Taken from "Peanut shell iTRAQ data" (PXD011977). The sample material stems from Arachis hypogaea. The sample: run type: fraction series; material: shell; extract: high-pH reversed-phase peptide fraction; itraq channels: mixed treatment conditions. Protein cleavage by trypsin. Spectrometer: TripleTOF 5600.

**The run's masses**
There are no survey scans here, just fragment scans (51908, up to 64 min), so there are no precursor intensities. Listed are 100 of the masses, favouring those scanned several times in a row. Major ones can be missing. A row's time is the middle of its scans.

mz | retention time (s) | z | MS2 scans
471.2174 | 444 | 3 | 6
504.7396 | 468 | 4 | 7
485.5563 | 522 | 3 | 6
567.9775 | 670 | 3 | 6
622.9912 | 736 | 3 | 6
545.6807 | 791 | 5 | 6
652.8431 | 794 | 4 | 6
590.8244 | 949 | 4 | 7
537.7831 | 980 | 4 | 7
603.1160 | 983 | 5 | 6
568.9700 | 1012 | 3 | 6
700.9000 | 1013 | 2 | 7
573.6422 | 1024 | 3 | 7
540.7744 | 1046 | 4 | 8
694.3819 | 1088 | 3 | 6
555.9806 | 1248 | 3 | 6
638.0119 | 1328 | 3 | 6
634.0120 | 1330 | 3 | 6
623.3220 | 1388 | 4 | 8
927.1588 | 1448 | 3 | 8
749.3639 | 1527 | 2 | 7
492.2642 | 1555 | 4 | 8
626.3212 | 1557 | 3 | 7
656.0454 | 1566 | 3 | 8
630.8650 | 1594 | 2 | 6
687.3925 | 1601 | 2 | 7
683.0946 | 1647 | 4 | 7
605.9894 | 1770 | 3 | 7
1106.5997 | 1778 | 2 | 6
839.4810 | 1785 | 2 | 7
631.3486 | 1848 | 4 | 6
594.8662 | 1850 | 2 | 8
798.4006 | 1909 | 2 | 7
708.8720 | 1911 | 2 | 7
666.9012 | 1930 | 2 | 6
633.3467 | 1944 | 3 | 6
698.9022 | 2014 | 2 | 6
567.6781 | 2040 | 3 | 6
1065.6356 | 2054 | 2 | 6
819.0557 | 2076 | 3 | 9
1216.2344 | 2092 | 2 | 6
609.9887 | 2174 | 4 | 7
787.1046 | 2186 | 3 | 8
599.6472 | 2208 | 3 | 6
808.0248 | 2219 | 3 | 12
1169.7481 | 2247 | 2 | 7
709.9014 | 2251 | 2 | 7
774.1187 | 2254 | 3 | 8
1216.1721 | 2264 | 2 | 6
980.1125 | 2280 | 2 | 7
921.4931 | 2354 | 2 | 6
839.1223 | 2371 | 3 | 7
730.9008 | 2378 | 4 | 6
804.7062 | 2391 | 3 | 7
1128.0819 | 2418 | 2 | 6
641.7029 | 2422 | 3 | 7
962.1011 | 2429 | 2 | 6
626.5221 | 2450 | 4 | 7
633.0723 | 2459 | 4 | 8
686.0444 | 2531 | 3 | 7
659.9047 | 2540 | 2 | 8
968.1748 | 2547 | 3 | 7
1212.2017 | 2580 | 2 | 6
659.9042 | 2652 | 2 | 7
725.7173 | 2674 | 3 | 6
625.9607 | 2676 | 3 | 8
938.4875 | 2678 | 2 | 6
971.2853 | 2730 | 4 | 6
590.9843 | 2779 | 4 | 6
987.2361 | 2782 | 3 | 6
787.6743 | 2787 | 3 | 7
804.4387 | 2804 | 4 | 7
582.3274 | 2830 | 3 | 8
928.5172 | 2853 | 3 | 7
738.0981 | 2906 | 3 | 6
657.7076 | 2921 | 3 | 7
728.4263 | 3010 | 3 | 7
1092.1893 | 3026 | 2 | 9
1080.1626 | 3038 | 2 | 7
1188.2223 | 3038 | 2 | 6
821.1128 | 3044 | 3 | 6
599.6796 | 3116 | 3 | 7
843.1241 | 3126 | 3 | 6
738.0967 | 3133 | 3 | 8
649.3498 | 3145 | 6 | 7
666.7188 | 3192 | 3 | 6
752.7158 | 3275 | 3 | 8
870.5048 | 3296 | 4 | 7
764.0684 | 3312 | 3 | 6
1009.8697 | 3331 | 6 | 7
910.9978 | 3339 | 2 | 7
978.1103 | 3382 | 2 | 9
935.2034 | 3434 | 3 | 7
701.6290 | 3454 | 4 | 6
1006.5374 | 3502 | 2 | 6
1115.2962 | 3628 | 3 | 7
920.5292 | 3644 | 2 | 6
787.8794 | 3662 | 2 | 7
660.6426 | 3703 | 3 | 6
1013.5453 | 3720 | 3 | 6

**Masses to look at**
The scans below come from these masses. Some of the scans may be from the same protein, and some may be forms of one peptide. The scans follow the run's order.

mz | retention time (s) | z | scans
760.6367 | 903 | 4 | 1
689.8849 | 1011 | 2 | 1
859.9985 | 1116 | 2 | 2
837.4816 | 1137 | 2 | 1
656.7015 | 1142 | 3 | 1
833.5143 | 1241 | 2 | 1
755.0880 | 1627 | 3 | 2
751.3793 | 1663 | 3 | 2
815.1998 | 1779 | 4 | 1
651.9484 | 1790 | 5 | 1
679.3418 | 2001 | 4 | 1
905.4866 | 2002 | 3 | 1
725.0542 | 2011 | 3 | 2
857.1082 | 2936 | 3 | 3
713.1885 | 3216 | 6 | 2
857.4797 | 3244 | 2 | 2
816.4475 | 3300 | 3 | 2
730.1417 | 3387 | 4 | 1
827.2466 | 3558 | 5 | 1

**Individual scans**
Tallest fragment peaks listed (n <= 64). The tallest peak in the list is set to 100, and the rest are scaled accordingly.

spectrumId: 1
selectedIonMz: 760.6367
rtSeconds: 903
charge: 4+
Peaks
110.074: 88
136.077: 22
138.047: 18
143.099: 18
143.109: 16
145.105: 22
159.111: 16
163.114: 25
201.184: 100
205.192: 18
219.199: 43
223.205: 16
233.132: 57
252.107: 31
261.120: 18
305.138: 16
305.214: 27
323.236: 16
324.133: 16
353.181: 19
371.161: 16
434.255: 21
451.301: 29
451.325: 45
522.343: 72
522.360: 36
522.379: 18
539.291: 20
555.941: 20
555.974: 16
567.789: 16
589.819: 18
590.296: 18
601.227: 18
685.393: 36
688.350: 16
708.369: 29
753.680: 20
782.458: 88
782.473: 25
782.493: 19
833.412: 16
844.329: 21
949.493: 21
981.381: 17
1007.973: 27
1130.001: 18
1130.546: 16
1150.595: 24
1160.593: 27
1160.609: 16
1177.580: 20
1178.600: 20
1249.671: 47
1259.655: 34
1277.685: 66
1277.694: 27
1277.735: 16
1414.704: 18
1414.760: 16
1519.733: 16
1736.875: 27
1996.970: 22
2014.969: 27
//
Proposed peptide: (itraq8)-ERDIMQTVHHNAYDQDPYAK(itraq8) [almost certain]
From: Protein argonaute (Ahy_A05g022602, A0A445D151)
Interpreted peaks:
110.074: imm. H
136.077: imm. Y
305.214: intact tag
434.255: b1
451.325: y1
522.360: y2
539.291: b6(2+)
589.819: b7(2+)
688.350: b3-NH3
782.473: y4
833.412: b11(2+)
949.493: b5
1007.973: b14(2+)
1160.609: b7-H2O
1178.600: b7
1259.655: b8-H2O
1277.685: b8
1414.760: b9
1736.875: b12
1996.970: b14-H2O
2014.969: b14

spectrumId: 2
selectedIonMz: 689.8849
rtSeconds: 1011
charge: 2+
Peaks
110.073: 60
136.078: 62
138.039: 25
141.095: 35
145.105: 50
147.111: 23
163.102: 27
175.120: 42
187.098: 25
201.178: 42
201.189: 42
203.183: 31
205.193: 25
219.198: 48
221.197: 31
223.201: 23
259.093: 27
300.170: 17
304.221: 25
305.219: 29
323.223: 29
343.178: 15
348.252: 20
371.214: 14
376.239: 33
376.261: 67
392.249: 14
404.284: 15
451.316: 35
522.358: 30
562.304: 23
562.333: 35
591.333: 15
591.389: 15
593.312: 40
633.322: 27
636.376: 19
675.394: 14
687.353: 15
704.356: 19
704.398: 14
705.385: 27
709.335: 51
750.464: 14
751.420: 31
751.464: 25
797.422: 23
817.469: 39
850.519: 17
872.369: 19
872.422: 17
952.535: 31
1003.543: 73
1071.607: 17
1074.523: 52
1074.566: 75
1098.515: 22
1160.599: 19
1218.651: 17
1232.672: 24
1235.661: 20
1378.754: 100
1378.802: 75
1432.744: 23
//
Proposed peptide: (itraq8)-AWIAASSNVR [highly likely]
From: Metallo-beta-lactamase domain-containing protein (Ahy_A09g042070, A0A445BER0)
Interpreted peaks:
175.120: y1
348.252: a1
562.304: y5
562.333: b2
633.322: y6
687.353: y7-NH3
704.356: y7
817.469: y8
1003.543: y9

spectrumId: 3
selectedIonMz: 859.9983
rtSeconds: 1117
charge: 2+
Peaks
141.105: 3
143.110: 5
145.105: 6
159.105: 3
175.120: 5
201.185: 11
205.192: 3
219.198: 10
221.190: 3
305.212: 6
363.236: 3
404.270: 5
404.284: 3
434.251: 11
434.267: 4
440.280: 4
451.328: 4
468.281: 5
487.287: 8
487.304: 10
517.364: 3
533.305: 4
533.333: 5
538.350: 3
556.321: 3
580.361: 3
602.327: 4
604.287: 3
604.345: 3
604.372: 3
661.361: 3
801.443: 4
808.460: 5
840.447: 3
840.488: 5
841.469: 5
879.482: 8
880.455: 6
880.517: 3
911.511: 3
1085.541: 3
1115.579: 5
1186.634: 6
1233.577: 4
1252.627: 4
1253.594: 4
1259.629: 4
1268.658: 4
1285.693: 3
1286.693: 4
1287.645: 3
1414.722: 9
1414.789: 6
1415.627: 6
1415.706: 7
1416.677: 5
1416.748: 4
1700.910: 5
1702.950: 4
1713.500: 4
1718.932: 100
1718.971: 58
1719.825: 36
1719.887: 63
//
Proposed peptide: (itraq8)-EVAGFAPYEK(itraq8) [highly likely]
From: 60S ribosomal protein L36 (Ahy_B05g073955, A0A444YXW1)
Interpreted peaks:
305.212: intact tag
434.251: b1
533.333: b2
580.361: y2
604.372: b3
808.460: b5
840.488: y4
879.482: b6
911.511: y5
1186.634: y8
1268.658: b9
1285.693: y9

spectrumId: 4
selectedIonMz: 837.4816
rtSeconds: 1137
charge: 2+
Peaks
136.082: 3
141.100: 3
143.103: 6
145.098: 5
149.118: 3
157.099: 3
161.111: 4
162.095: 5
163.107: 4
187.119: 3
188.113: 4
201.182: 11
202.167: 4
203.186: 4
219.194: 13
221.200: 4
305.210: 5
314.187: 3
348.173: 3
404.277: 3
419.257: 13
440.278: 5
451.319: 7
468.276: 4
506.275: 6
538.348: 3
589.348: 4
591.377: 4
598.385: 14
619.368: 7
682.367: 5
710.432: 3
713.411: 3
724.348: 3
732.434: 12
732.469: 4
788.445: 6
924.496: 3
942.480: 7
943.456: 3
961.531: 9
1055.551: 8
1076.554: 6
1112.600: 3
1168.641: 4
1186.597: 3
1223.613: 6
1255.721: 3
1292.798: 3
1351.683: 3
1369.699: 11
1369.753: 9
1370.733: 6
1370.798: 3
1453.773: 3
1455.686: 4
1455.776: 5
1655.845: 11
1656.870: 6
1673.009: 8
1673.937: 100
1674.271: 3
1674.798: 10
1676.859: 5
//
Proposed peptide: (itraq8)-NSLIGGDDFK(itraq8) [almost certain]
From: inositol-3-phosphate synthase (Ahy_A03g011898, A0A444ZX63)
Interpreted peaks:
305.210: intact tag
419.257: b1
451.319: y1
591.377: a3
598.385: y2
619.368: b3
713.411: y3
732.469: b4
942.480: y6
961.531: b7
1055.551: y7
1076.554: b8
1168.641: y8
1223.613: b9
1673.937: precursor

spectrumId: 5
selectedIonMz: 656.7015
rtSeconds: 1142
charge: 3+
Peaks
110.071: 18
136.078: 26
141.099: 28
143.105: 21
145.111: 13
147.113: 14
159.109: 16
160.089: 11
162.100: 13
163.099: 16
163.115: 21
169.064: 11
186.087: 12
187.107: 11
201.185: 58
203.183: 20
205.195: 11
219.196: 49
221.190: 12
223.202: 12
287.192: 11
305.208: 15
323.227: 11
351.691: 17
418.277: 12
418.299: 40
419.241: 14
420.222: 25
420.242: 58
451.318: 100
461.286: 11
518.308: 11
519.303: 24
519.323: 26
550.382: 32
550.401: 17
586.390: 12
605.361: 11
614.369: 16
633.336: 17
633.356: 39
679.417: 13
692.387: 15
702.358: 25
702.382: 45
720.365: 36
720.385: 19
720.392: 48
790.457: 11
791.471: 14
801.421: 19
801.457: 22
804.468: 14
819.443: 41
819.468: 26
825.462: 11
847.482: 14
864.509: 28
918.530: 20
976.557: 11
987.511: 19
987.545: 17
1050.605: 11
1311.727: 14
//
Proposed peptide: (itraq8)-DVNSVVSVGQEVK(itraq8) [almost certain]
From: Elongation factor Ts, mitochondrial (EFTS, A0A444YZQ9)
Interpreted peaks:
420.242: b1
451.318: y1
519.303: b2
550.382: y2
605.361: a3
633.356: b3
679.417: y3
692.387: a4
702.382: b4-H2O
720.385: b4
790.457: y4-NH3
801.457: b5-H2O
819.443: b5
847.482: y5-NH3
864.509: y5
918.530: b6
987.545: b7-H2O
1050.605: y7

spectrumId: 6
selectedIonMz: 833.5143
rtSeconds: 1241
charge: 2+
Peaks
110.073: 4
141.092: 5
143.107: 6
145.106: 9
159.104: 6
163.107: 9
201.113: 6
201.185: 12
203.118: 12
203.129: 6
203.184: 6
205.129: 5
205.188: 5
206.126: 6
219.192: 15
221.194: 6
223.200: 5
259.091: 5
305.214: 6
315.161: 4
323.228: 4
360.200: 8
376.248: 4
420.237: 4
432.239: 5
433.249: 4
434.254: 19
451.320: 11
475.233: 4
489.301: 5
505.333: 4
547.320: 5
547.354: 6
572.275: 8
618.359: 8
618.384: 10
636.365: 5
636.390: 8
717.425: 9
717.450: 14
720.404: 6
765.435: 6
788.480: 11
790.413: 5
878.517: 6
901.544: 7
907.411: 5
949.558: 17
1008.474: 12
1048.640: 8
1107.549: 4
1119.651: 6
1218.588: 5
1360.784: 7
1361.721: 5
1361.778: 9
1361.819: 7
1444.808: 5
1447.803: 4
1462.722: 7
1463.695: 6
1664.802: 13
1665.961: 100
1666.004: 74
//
Proposed peptide: (itraq8)-ELAVAIEGQK(itraq8) [almost certain]
From: Valine--tRNA ligase, mitochondrial (Ahy_A10g047195, A0A445B1V1)
Interpreted peaks:
305.214: intact tag
434.254: b1
451.320: y1
618.384: b3
636.390: y3
717.450: b4
765.435: y4
788.480: b5
878.517: y5
949.558: y6
1048.640: y7
1119.651: y8
1666.004: precursor

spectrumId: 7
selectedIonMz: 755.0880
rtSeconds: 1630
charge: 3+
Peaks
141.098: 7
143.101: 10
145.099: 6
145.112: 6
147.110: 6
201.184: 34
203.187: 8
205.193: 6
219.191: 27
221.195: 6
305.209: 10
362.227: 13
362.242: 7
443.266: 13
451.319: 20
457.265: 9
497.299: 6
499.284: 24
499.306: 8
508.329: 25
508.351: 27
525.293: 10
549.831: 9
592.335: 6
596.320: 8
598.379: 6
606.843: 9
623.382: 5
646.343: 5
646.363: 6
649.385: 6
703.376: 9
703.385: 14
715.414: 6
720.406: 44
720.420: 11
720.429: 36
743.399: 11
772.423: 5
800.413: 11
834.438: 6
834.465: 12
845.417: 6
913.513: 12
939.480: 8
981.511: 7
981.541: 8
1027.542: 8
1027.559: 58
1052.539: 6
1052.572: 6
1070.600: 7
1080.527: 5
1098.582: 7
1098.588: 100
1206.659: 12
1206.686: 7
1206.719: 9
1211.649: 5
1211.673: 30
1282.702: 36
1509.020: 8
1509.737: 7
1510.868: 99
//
Proposed peptide: (itraq8)-GHFGPINALAFNPDGK(itraq8) [almost certain]
From: Eukaryotic translation initiation factor 3 subunit I (Ahy_B03g061977, A0A444ZSN4)
Interpreted peaks:
362.227: b1
451.319: y1
457.265: b6(2+)
499.284: b2
646.363: b3
703.385: b4
720.420: y4
772.423: b12(2+)
834.465: y5
913.513: b6
981.541: y6
1027.559: b7
1052.572: y7
1070.600: a8
1098.588: b8
1211.673: b9
1282.702: b10

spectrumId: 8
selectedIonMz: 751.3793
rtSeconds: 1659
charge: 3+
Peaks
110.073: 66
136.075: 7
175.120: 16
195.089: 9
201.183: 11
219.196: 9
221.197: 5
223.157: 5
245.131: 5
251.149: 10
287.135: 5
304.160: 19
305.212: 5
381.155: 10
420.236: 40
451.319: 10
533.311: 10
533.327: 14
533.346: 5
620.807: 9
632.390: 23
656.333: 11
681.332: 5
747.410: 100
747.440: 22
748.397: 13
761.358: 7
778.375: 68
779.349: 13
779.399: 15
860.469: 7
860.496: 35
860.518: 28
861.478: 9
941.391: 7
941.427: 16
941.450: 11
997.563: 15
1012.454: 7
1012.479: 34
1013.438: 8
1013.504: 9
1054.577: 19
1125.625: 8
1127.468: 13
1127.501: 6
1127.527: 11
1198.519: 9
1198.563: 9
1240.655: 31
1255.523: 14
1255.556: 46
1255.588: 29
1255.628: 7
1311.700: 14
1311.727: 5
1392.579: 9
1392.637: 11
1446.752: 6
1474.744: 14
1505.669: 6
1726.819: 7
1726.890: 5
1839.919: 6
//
Proposed peptide: (itraq8)-DLVDLHGADAYPFTEER [almost certain]
From: protein-disulfide reductase (Ahy_A03g011098, A0A445DPK4)
Interpreted peaks:
110.073: imm. H
136.075: imm. Y
175.120: y1
195.089: HG internal
223.157: LH-CO internal
251.149: LH internal
287.135: y2-NH3
304.160: y2
305.212: intact tag
381.155: HGAD internal
420.236: b1
533.327: b2
632.390: b3
681.332: y5
747.410: b4
761.358: y6-NH3
778.375: y6
860.496: b5
941.427: y7
997.563: b6
1012.479: y8
1054.577: b7
1125.625: b8
1127.501: y9
1198.519: y10
1240.655: b9
1255.556: y11
1311.700: b10
1392.637: y12
1446.752: a11
1474.744: b11

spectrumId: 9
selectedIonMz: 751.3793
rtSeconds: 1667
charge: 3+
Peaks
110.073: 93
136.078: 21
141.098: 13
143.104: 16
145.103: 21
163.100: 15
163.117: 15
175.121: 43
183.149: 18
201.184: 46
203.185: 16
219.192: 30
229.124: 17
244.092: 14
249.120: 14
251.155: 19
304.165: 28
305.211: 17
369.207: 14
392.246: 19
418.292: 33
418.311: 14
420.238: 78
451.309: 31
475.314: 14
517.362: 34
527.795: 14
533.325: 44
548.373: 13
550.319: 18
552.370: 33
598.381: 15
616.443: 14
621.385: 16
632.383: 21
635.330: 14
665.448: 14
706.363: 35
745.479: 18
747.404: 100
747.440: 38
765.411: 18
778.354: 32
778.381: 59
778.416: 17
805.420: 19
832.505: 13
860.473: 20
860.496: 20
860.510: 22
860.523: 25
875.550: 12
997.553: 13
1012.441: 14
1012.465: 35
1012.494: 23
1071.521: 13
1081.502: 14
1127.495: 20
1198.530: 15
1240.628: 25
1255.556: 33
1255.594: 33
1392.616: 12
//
The same precursor as scan 8 and at about the same time. Shared peaks include scan 8's y1, y2, y6, y8, y9, y10, y11 and y12.
Proposed peptide: (itraq8)-DLVDLHGADAYPFTEER [almost certain]
From: protein-disulfide reductase (Ahy_A03g011098, A0A445DPK4)
Interpreted peaks:
110.073: imm. H
136.078: imm. Y
175.121: y1
244.092: GAD internal
249.120: FT internal
304.165: y2
305.211: intact tag
392.246: a1
420.238: b1
527.795: b7(2+)
533.325: b2
632.383: b3
747.404: b4
778.381: y6
832.505: a5
860.510: b5
997.553: b6
1012.465: y8
1127.495: y9
1198.530: y10
1240.628: b9
1255.556: y11
1392.616: y12

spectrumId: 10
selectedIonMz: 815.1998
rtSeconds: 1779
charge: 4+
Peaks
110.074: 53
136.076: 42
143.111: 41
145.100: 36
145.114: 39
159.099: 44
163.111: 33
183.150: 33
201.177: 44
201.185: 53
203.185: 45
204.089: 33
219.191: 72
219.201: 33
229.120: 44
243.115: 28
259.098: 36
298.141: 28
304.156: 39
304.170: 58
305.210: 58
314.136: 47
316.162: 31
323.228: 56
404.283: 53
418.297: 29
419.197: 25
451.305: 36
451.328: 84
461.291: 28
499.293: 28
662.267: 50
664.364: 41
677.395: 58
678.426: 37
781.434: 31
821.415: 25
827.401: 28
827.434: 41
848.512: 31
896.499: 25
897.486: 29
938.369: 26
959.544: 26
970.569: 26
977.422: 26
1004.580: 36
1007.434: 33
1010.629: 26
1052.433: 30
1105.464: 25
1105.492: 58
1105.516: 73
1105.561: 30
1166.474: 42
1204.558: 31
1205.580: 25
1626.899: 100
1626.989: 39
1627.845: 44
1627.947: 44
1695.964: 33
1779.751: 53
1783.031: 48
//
Proposed peptide: (itraq8)-ETEYYDVLGVSPTATEAEIK(itraq8)K(itraq8) isolated at M+2 [more likely than not]
From: J domain-containing protein (Ahy_B06g085851, A0A444YVX1), if the peptide is right
Interpreted peaks:
136.076: imm. Y
305.210: intact tag
827.401: b4
1105.492: b6
1204.558: b7
1783.031: y11

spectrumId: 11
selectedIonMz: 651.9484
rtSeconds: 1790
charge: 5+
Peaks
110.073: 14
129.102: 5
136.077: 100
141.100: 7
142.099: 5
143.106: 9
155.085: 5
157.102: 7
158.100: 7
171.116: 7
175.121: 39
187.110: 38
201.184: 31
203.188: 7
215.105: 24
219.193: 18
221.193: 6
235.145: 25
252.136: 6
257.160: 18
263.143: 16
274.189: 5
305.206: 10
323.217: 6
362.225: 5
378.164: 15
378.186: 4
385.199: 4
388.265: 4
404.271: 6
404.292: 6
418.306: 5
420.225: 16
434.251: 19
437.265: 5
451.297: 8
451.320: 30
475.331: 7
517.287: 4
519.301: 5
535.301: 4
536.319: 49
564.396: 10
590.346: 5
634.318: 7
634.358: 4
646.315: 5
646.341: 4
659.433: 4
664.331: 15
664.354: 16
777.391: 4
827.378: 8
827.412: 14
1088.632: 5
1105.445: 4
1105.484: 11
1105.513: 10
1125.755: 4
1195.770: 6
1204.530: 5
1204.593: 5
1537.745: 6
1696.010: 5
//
Proposed peptide: (itraq8)-ETEYYDVLGVSPTATEAEIK(itraq8)K(itraq8) [highly likely]
From: J domain-containing protein (Ahy_B06g085851, A0A444YVX1)
Interpreted peaks:
136.077: imm. Y
378.164: YDV internal
434.251: b1
451.320: y1
517.287: b2-H2O
535.301: b2
646.341: b3-H2O
664.354: b3
827.412: b4
1105.513: b6
1125.755: y4
1696.010: y10

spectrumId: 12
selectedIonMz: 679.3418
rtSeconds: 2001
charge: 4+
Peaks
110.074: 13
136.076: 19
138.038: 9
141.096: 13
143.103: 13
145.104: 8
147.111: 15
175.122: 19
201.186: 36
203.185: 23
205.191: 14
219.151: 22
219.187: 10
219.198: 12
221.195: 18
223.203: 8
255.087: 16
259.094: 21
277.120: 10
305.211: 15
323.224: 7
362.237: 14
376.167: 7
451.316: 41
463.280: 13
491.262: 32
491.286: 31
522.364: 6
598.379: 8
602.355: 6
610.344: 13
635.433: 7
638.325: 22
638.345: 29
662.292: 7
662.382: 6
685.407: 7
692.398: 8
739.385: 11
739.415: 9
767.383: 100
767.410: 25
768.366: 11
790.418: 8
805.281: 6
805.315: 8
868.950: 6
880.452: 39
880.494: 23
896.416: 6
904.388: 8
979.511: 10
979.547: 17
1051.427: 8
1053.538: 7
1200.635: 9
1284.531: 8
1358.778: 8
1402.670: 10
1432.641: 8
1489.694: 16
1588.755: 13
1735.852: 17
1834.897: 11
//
Proposed peptide: (itraq8)-GEFEIVFVSSDRDEDSFK(itraq8) [almost certain]
From: protein-disulfide reductase (Ahy_A03g011098, A0A445DPK4)
Interpreted peaks:
305.211: intact tag
362.237: b1
451.316: y1
463.280: a2
491.286: b2
598.379: y2
610.344: a3
638.345: b3
685.407: y3
739.385: a4
767.383: b4
979.547: b6
1200.635: y7
1402.670: y9
1489.694: y10
1588.755: y11
1735.852: y12
1834.897: y13

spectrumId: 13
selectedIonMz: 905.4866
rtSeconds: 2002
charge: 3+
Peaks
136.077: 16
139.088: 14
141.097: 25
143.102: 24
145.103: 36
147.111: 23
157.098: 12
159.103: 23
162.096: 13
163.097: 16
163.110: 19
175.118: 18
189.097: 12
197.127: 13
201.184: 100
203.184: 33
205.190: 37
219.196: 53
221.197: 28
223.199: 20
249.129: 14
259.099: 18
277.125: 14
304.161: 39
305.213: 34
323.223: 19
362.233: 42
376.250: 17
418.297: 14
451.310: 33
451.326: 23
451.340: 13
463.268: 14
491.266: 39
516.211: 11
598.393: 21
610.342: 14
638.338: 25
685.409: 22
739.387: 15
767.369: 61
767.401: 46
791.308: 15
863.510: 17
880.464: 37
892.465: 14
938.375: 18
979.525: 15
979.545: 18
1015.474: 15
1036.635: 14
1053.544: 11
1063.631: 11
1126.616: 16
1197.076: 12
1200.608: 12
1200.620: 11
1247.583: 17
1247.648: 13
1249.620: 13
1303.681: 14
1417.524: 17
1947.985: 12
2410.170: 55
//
The same neutral mass as scan 12, in a different charge state and at about the same time. Shared peaks include scan 12's b1, b3, b4, b6, y1, y2, y3 and y7.
Proposed peptide: (itraq8)-GEFEIVFVSSDRDEDSFK(itraq8) [almost certain]
From: protein-disulfide reductase (Ahy_A03g011098, A0A445DPK4)
Interpreted peaks:
305.213: intact tag
362.233: b1
451.326: y1
598.393: y2
610.342: a3
638.338: b3
685.409: y3
767.401: b4
880.464: b5
979.545: b6
1015.474: b15(2+)
1126.616: b7
1200.620: y7
1947.985: y14

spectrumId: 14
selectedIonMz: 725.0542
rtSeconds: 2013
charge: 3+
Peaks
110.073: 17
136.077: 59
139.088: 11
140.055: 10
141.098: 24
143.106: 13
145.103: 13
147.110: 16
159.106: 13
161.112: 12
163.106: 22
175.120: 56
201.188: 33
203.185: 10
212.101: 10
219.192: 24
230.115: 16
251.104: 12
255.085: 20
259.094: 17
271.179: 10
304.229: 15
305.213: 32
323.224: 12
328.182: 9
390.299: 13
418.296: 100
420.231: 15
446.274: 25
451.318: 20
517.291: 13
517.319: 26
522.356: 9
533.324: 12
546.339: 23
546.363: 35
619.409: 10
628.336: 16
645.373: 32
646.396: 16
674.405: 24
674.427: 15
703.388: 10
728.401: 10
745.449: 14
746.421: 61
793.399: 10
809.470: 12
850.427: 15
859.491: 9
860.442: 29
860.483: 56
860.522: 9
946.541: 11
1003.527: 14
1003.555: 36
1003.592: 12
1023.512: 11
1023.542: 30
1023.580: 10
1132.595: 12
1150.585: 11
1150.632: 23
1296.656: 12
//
Proposed peptide: (itraq8)-IQQAN(deam)YFGSLTQASAIR [almost certain]
From: inositol-3-phosphate synthase (Ahy_A03g011898, A0A444ZX63)
Interpreted peaks:
136.077: imm. Y
175.120: y1
230.115: TQ internal
271.179: y2-NH3
305.213: intact tag
390.299: a1
418.296: b1
446.274: y4
517.319: y5
546.363: b2
628.336: y6-NH3
645.373: y6
674.405: b3
728.401: y7-H2O
745.449: b4
746.421: y7
859.491: y8
860.483: b5
946.541: y9
1003.555: y10
1023.542: b6
1132.595: y11-H2O
1150.632: y11
1296.656: b9-H2O

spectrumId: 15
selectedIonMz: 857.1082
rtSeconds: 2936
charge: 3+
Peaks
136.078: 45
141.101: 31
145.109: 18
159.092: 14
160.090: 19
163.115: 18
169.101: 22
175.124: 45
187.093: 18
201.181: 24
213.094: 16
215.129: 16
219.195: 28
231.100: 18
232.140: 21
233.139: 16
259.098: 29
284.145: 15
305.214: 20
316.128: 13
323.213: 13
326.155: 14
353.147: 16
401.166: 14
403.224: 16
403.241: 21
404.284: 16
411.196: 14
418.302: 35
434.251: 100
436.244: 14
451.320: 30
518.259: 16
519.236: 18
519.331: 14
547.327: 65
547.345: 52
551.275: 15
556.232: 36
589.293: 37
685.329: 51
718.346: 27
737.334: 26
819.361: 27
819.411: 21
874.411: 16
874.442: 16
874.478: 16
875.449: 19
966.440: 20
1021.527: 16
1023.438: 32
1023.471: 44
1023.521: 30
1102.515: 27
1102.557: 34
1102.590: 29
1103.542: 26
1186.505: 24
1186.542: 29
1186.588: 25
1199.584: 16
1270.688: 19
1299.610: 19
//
Proposed peptide: (itraq8)-EIPDDLDPALYGFTEADLDR [almost certain]
From: 2-oxoglutarate dehydrogenase, mitochondrial (Ahy_A04g017206, A0A445DAD3)
Interpreted peaks:
136.078: imm. Y
305.214: intact tag
403.224: y3
434.251: b1
518.259: y4
547.345: b2
589.293: y5
718.346: y6
874.442: b5
966.440: y8
1023.471: y9
1102.557: b7
1186.542: y10
1299.610: y11

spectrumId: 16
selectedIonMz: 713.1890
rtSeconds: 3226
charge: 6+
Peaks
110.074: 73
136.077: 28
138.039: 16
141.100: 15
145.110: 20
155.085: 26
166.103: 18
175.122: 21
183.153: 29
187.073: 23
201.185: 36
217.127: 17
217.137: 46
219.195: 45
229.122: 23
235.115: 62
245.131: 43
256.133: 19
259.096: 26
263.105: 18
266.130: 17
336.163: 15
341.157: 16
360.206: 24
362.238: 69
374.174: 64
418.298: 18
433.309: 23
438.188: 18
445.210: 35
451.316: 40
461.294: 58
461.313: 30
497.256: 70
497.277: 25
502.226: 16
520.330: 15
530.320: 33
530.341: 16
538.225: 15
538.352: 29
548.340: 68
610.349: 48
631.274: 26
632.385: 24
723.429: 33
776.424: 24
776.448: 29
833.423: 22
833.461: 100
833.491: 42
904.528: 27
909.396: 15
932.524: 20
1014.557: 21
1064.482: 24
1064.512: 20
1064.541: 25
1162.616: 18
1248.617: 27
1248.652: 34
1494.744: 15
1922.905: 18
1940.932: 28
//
Proposed peptide: (itraq8)-GVSIDGVPLPFEAGEIDFGEPGTN(deam)GQHSFYQLIHQGR [more likely than not] or (itraq8)-GVSIDGVPLPFEAGEIDFGEPGTNGQHSFYQLIHQGR isolated at M+1 [less likely] or (itraq8)-GVSIDGVPLPFEAGEIDFGEPGTNGQ(deam)HSFYQLIHQGR [less likely]
The extra dalton could be deamidation or an isotope peak.
From: Glucose-6-phosphate isomerase (Ahy_B10g105390, A0A444X813)
Interpreted peaks, assuming the first:
110.074: imm. H
136.077: imm. Y
175.122: y1
187.073: GE internal
229.122: ID internal
245.131: PF internal
263.105: DF internal
360.206: y3
362.238: b1
374.174: PFE internal
433.309: a2
445.210: PFEA internal
461.294: b2
497.256: y4
520.330: a3
530.320: b3-H2O
548.340: b3
610.349: y5
631.274: PFEAGE internal
723.429: y6
776.448: b5
833.461: b6
932.524: b7
1014.557: y8
1248.652: y10
1922.905: y17-H2O
1940.932: y17

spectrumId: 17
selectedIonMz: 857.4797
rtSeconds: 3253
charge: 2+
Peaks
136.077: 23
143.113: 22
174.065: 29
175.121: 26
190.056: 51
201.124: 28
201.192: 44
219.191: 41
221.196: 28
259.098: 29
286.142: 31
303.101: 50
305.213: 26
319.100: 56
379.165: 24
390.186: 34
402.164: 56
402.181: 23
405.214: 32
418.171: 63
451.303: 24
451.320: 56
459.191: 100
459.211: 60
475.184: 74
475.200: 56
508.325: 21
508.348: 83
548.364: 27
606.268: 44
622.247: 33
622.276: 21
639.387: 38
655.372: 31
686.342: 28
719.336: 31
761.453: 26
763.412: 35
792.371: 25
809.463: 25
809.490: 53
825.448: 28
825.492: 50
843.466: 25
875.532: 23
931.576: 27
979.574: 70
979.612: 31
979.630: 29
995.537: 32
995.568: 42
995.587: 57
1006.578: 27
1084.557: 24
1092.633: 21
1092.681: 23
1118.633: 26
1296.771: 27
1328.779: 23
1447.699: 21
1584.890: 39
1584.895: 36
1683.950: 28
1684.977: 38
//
Proposed peptide: (ac)-M(ox)EVGFLGLGIMGK(itraq8) [almost certain]
From: Glyoxylate/succinic semialdehyde reductase (Ahy_A02g009788, A0A445EID0)
Interpreted peaks:
190.056: b1
286.142: EVG internal
305.213: intact tag
319.100: b2
418.171: b3
451.320: y1
475.184: b4
508.348: y2
622.247: b5
639.387: y3
792.371: b7
809.490: y5
979.574: y7
1092.681: y8
1296.771: y10

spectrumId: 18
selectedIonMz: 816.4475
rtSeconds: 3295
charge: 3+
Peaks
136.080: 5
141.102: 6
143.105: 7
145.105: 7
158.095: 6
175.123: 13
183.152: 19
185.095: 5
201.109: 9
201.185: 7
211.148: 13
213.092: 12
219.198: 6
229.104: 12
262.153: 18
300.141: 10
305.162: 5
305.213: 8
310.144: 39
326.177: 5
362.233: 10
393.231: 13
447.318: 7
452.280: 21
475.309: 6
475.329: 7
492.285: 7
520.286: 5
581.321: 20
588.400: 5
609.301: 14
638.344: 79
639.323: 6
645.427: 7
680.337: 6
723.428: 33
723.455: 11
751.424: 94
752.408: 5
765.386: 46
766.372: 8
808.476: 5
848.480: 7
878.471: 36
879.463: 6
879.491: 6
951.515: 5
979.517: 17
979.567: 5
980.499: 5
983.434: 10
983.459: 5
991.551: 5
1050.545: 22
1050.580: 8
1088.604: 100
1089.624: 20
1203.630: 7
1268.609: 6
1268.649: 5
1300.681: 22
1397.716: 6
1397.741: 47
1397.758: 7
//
Proposed peptide: (itraq8)-FEGIPMAPPDPILGVSEAFR [almost certain]
From: Aspartate aminotransferase (Ahy_A06g030505, A0A445CWF5)
Interpreted peaks:
305.162: y2-NH3
305.213: intact tag
452.280: b1
581.321: b2
609.301: y5
638.344: b3
723.428: a4
751.424: b4
765.386: y7
848.480: b5
878.471: y8
979.517: b6
991.551: y9
1050.545: b7
1088.604: y10
1203.630: y11
1300.681: y12
1397.741: y13

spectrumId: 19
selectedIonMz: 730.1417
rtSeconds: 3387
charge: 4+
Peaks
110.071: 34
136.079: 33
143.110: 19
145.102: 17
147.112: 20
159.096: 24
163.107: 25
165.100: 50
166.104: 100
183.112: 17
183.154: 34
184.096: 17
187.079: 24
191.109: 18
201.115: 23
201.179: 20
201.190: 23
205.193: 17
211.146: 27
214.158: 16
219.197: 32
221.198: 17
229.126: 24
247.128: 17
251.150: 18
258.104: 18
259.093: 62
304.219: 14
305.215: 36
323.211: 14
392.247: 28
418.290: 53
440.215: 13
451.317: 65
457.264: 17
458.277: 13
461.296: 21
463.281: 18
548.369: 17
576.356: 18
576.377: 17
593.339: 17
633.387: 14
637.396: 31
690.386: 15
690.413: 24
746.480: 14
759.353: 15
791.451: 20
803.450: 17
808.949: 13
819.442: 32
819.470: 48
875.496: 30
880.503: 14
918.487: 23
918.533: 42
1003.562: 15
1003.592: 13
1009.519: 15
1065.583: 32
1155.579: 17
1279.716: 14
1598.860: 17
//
Proposed peptide: (itraq8)-SALNEVFLQIGFGEVEGGEWK(itraq8) [almost certain]
From: Metallo-beta-lactamase domain-containing protein (Ahy_A09g042070, A0A445BER0)
Interpreted peaks:
305.215: intact tag
392.247: b1
451.317: y1
463.281: b2
548.369: a3
576.356: b3
637.396: y2
690.413: b4
791.451: a5
819.442: b5
918.487: y14-NH3(2+)
918.533: b6
1009.519: y6
1065.583: b7

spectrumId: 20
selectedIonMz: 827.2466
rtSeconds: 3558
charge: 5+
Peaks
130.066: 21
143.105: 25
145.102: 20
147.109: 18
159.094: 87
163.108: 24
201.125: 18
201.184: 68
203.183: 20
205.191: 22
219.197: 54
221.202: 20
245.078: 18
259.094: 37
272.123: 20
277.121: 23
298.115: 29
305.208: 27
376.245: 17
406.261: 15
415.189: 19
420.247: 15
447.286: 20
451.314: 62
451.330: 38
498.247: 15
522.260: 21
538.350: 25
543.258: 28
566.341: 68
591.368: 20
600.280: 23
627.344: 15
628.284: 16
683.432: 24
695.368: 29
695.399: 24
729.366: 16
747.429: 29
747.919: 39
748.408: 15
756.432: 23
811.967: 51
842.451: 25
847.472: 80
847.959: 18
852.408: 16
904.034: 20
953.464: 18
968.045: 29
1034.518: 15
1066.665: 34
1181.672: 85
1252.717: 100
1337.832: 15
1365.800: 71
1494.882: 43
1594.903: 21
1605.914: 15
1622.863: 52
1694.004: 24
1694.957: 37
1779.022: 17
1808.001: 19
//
Proposed peptide: (itraq8)-TK(itraq8)IDDAIEQAIQWLDANQLAEADEFEDK(itraq8) [highly likely]
From: Heat shock cognate 70 kDa protein (Ahy_A04g017187, A0A445DA98)
Interpreted peaks:
159.094: imm. W
272.123: AEA internal
305.208: intact tag
406.261: b1
451.314: y1
566.341: y2
695.399: y3
747.919: b8(2+)
811.967: b9(2+)
842.451: y4
847.472: b10(2+)
904.034: b11(2+)
953.464: y5-H2O
968.045: b12(2+)
1066.665: b4
1181.672: b5
1252.717: b6
1365.800: b7
1494.882: b8
1605.914: b9-NH3

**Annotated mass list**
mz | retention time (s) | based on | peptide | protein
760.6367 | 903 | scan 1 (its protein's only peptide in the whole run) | (itraq8)-ERDIMQTVHHNAYDQDPYAK(itraq8) | Protein argonaute (A0A445D151) (rests on one peptide)
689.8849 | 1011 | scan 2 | (itraq8)-AWIAASSNVR | Metallo-beta-lactamase domain-containing protein (A0A445BER0)
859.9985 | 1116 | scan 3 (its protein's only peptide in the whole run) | (itraq8)-EVAGFAPYEK(itraq8) | 60S ribosomal protein L36 (A0A444YXW1) (rests on one peptide)
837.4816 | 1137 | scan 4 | (itraq8)-NSLIGGDDFK(itraq8) | inositol-3-phosphate synthase (A0A444ZX63)
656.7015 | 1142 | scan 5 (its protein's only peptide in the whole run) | (itraq8)-DVNSVVSVGQEVK(itraq8) | EFTS (rests on one peptide)
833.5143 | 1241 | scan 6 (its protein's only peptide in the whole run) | (itraq8)-ELAVAIEGQK(itraq8) | Valine--tRNA ligase, mitochondrial (A0A445B1V1) (rests on one peptide)
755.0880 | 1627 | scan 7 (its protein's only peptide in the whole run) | (itraq8)-GHFGPINALAFNPDGK(itraq8) | Eukaryotic translation initiation factor 3 subunit I (A0A444ZSN4) (rests on one peptide)
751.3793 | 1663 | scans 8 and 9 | (itraq8)-DLVDLHGADAYPFTEER | protein-disulfide reductase (A0A445DPK4)
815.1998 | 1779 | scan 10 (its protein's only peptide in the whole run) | (itraq8)-ETEYYDVLGVSPTATEAEIK(itraq8)K(itraq8) isolated at M+2 (uncertain) | J domain-containing protein (A0A444YVX1), if the peptide is right (rests on one peptide)
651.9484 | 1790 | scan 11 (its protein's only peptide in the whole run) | (itraq8)-ETEYYDVLGVSPTATEAEIK(itraq8)K(itraq8) | J domain-containing protein (A0A444YVX1) (rests on one peptide)
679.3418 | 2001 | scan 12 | (itraq8)-GEFEIVFVSSDRDEDSFK(itraq8) | protein-disulfide reductase (A0A445DPK4)
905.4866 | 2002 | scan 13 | (itraq8)-GEFEIVFVSSDRDEDSFK(itraq8) | protein-disulfide reductase (A0A445DPK4)
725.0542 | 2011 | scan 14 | (itraq8)-IQQAN(deam)YFGSLTQASAIR | inositol-3-phosphate synthase (A0A444ZX63)
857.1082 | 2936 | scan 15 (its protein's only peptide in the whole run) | (itraq8)-EIPDDLDPALYGFTEADLDR | 2-oxoglutarate dehydrogenase, mitochondrial (A0A445DAD3) (rests on one peptide)
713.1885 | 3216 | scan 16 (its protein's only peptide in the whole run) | (itraq8)-GVSIDGVPLPFEAGEIDFGEPGTN(deam)GQHSFYQLIHQGR (uncertain) | Glucose-6-phosphate isomerase (A0A444X813) (rests on one peptide)
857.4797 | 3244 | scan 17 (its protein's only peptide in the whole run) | (ac)-M(ox)EVGFLGLGIMGK(itraq8) | Glyoxylate/succinic semialdehyde reductase (A0A445EID0) (rests on one peptide)
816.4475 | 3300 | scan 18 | (itraq8)-FEGIPMAPPDPILGVSEAFR | Aspartate aminotransferase (A0A445CWF5)
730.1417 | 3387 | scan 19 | (itraq8)-SALNEVFLQIGFGEVEGGEWK(itraq8) | Metallo-beta-lactamase domain-containing protein (A0A445BER0)
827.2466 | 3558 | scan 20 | (itraq8)-TK(itraq8)IDDAIEQAIQWLDANQLAEADEFEDK(itraq8) | Heat shock cognate 70 kDa protein (A0A445DA98)

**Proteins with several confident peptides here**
- Scans 2 and 19: 2 peptides of Metallo-beta-lactamase domain-containing protein (Ahy_A09g042070, A0A445BER0). These scans cover residues 83-103 and 441-450 of its 523 residues.
- Scans 4 and 14: 2 peptides of inositol-3-phosphate synthase (Ahy_A03g011898, A0A444ZX63). These scans cover residues 96-112 and 299-308 of its 510 residues.
- Scans 8, 9, 12 and 13: 2 peptides of protein-disulfide reductase (Ahy_A03g011098, A0A445DPK4). These scans cover residues 70-87 and 458-474 of its 556 residues.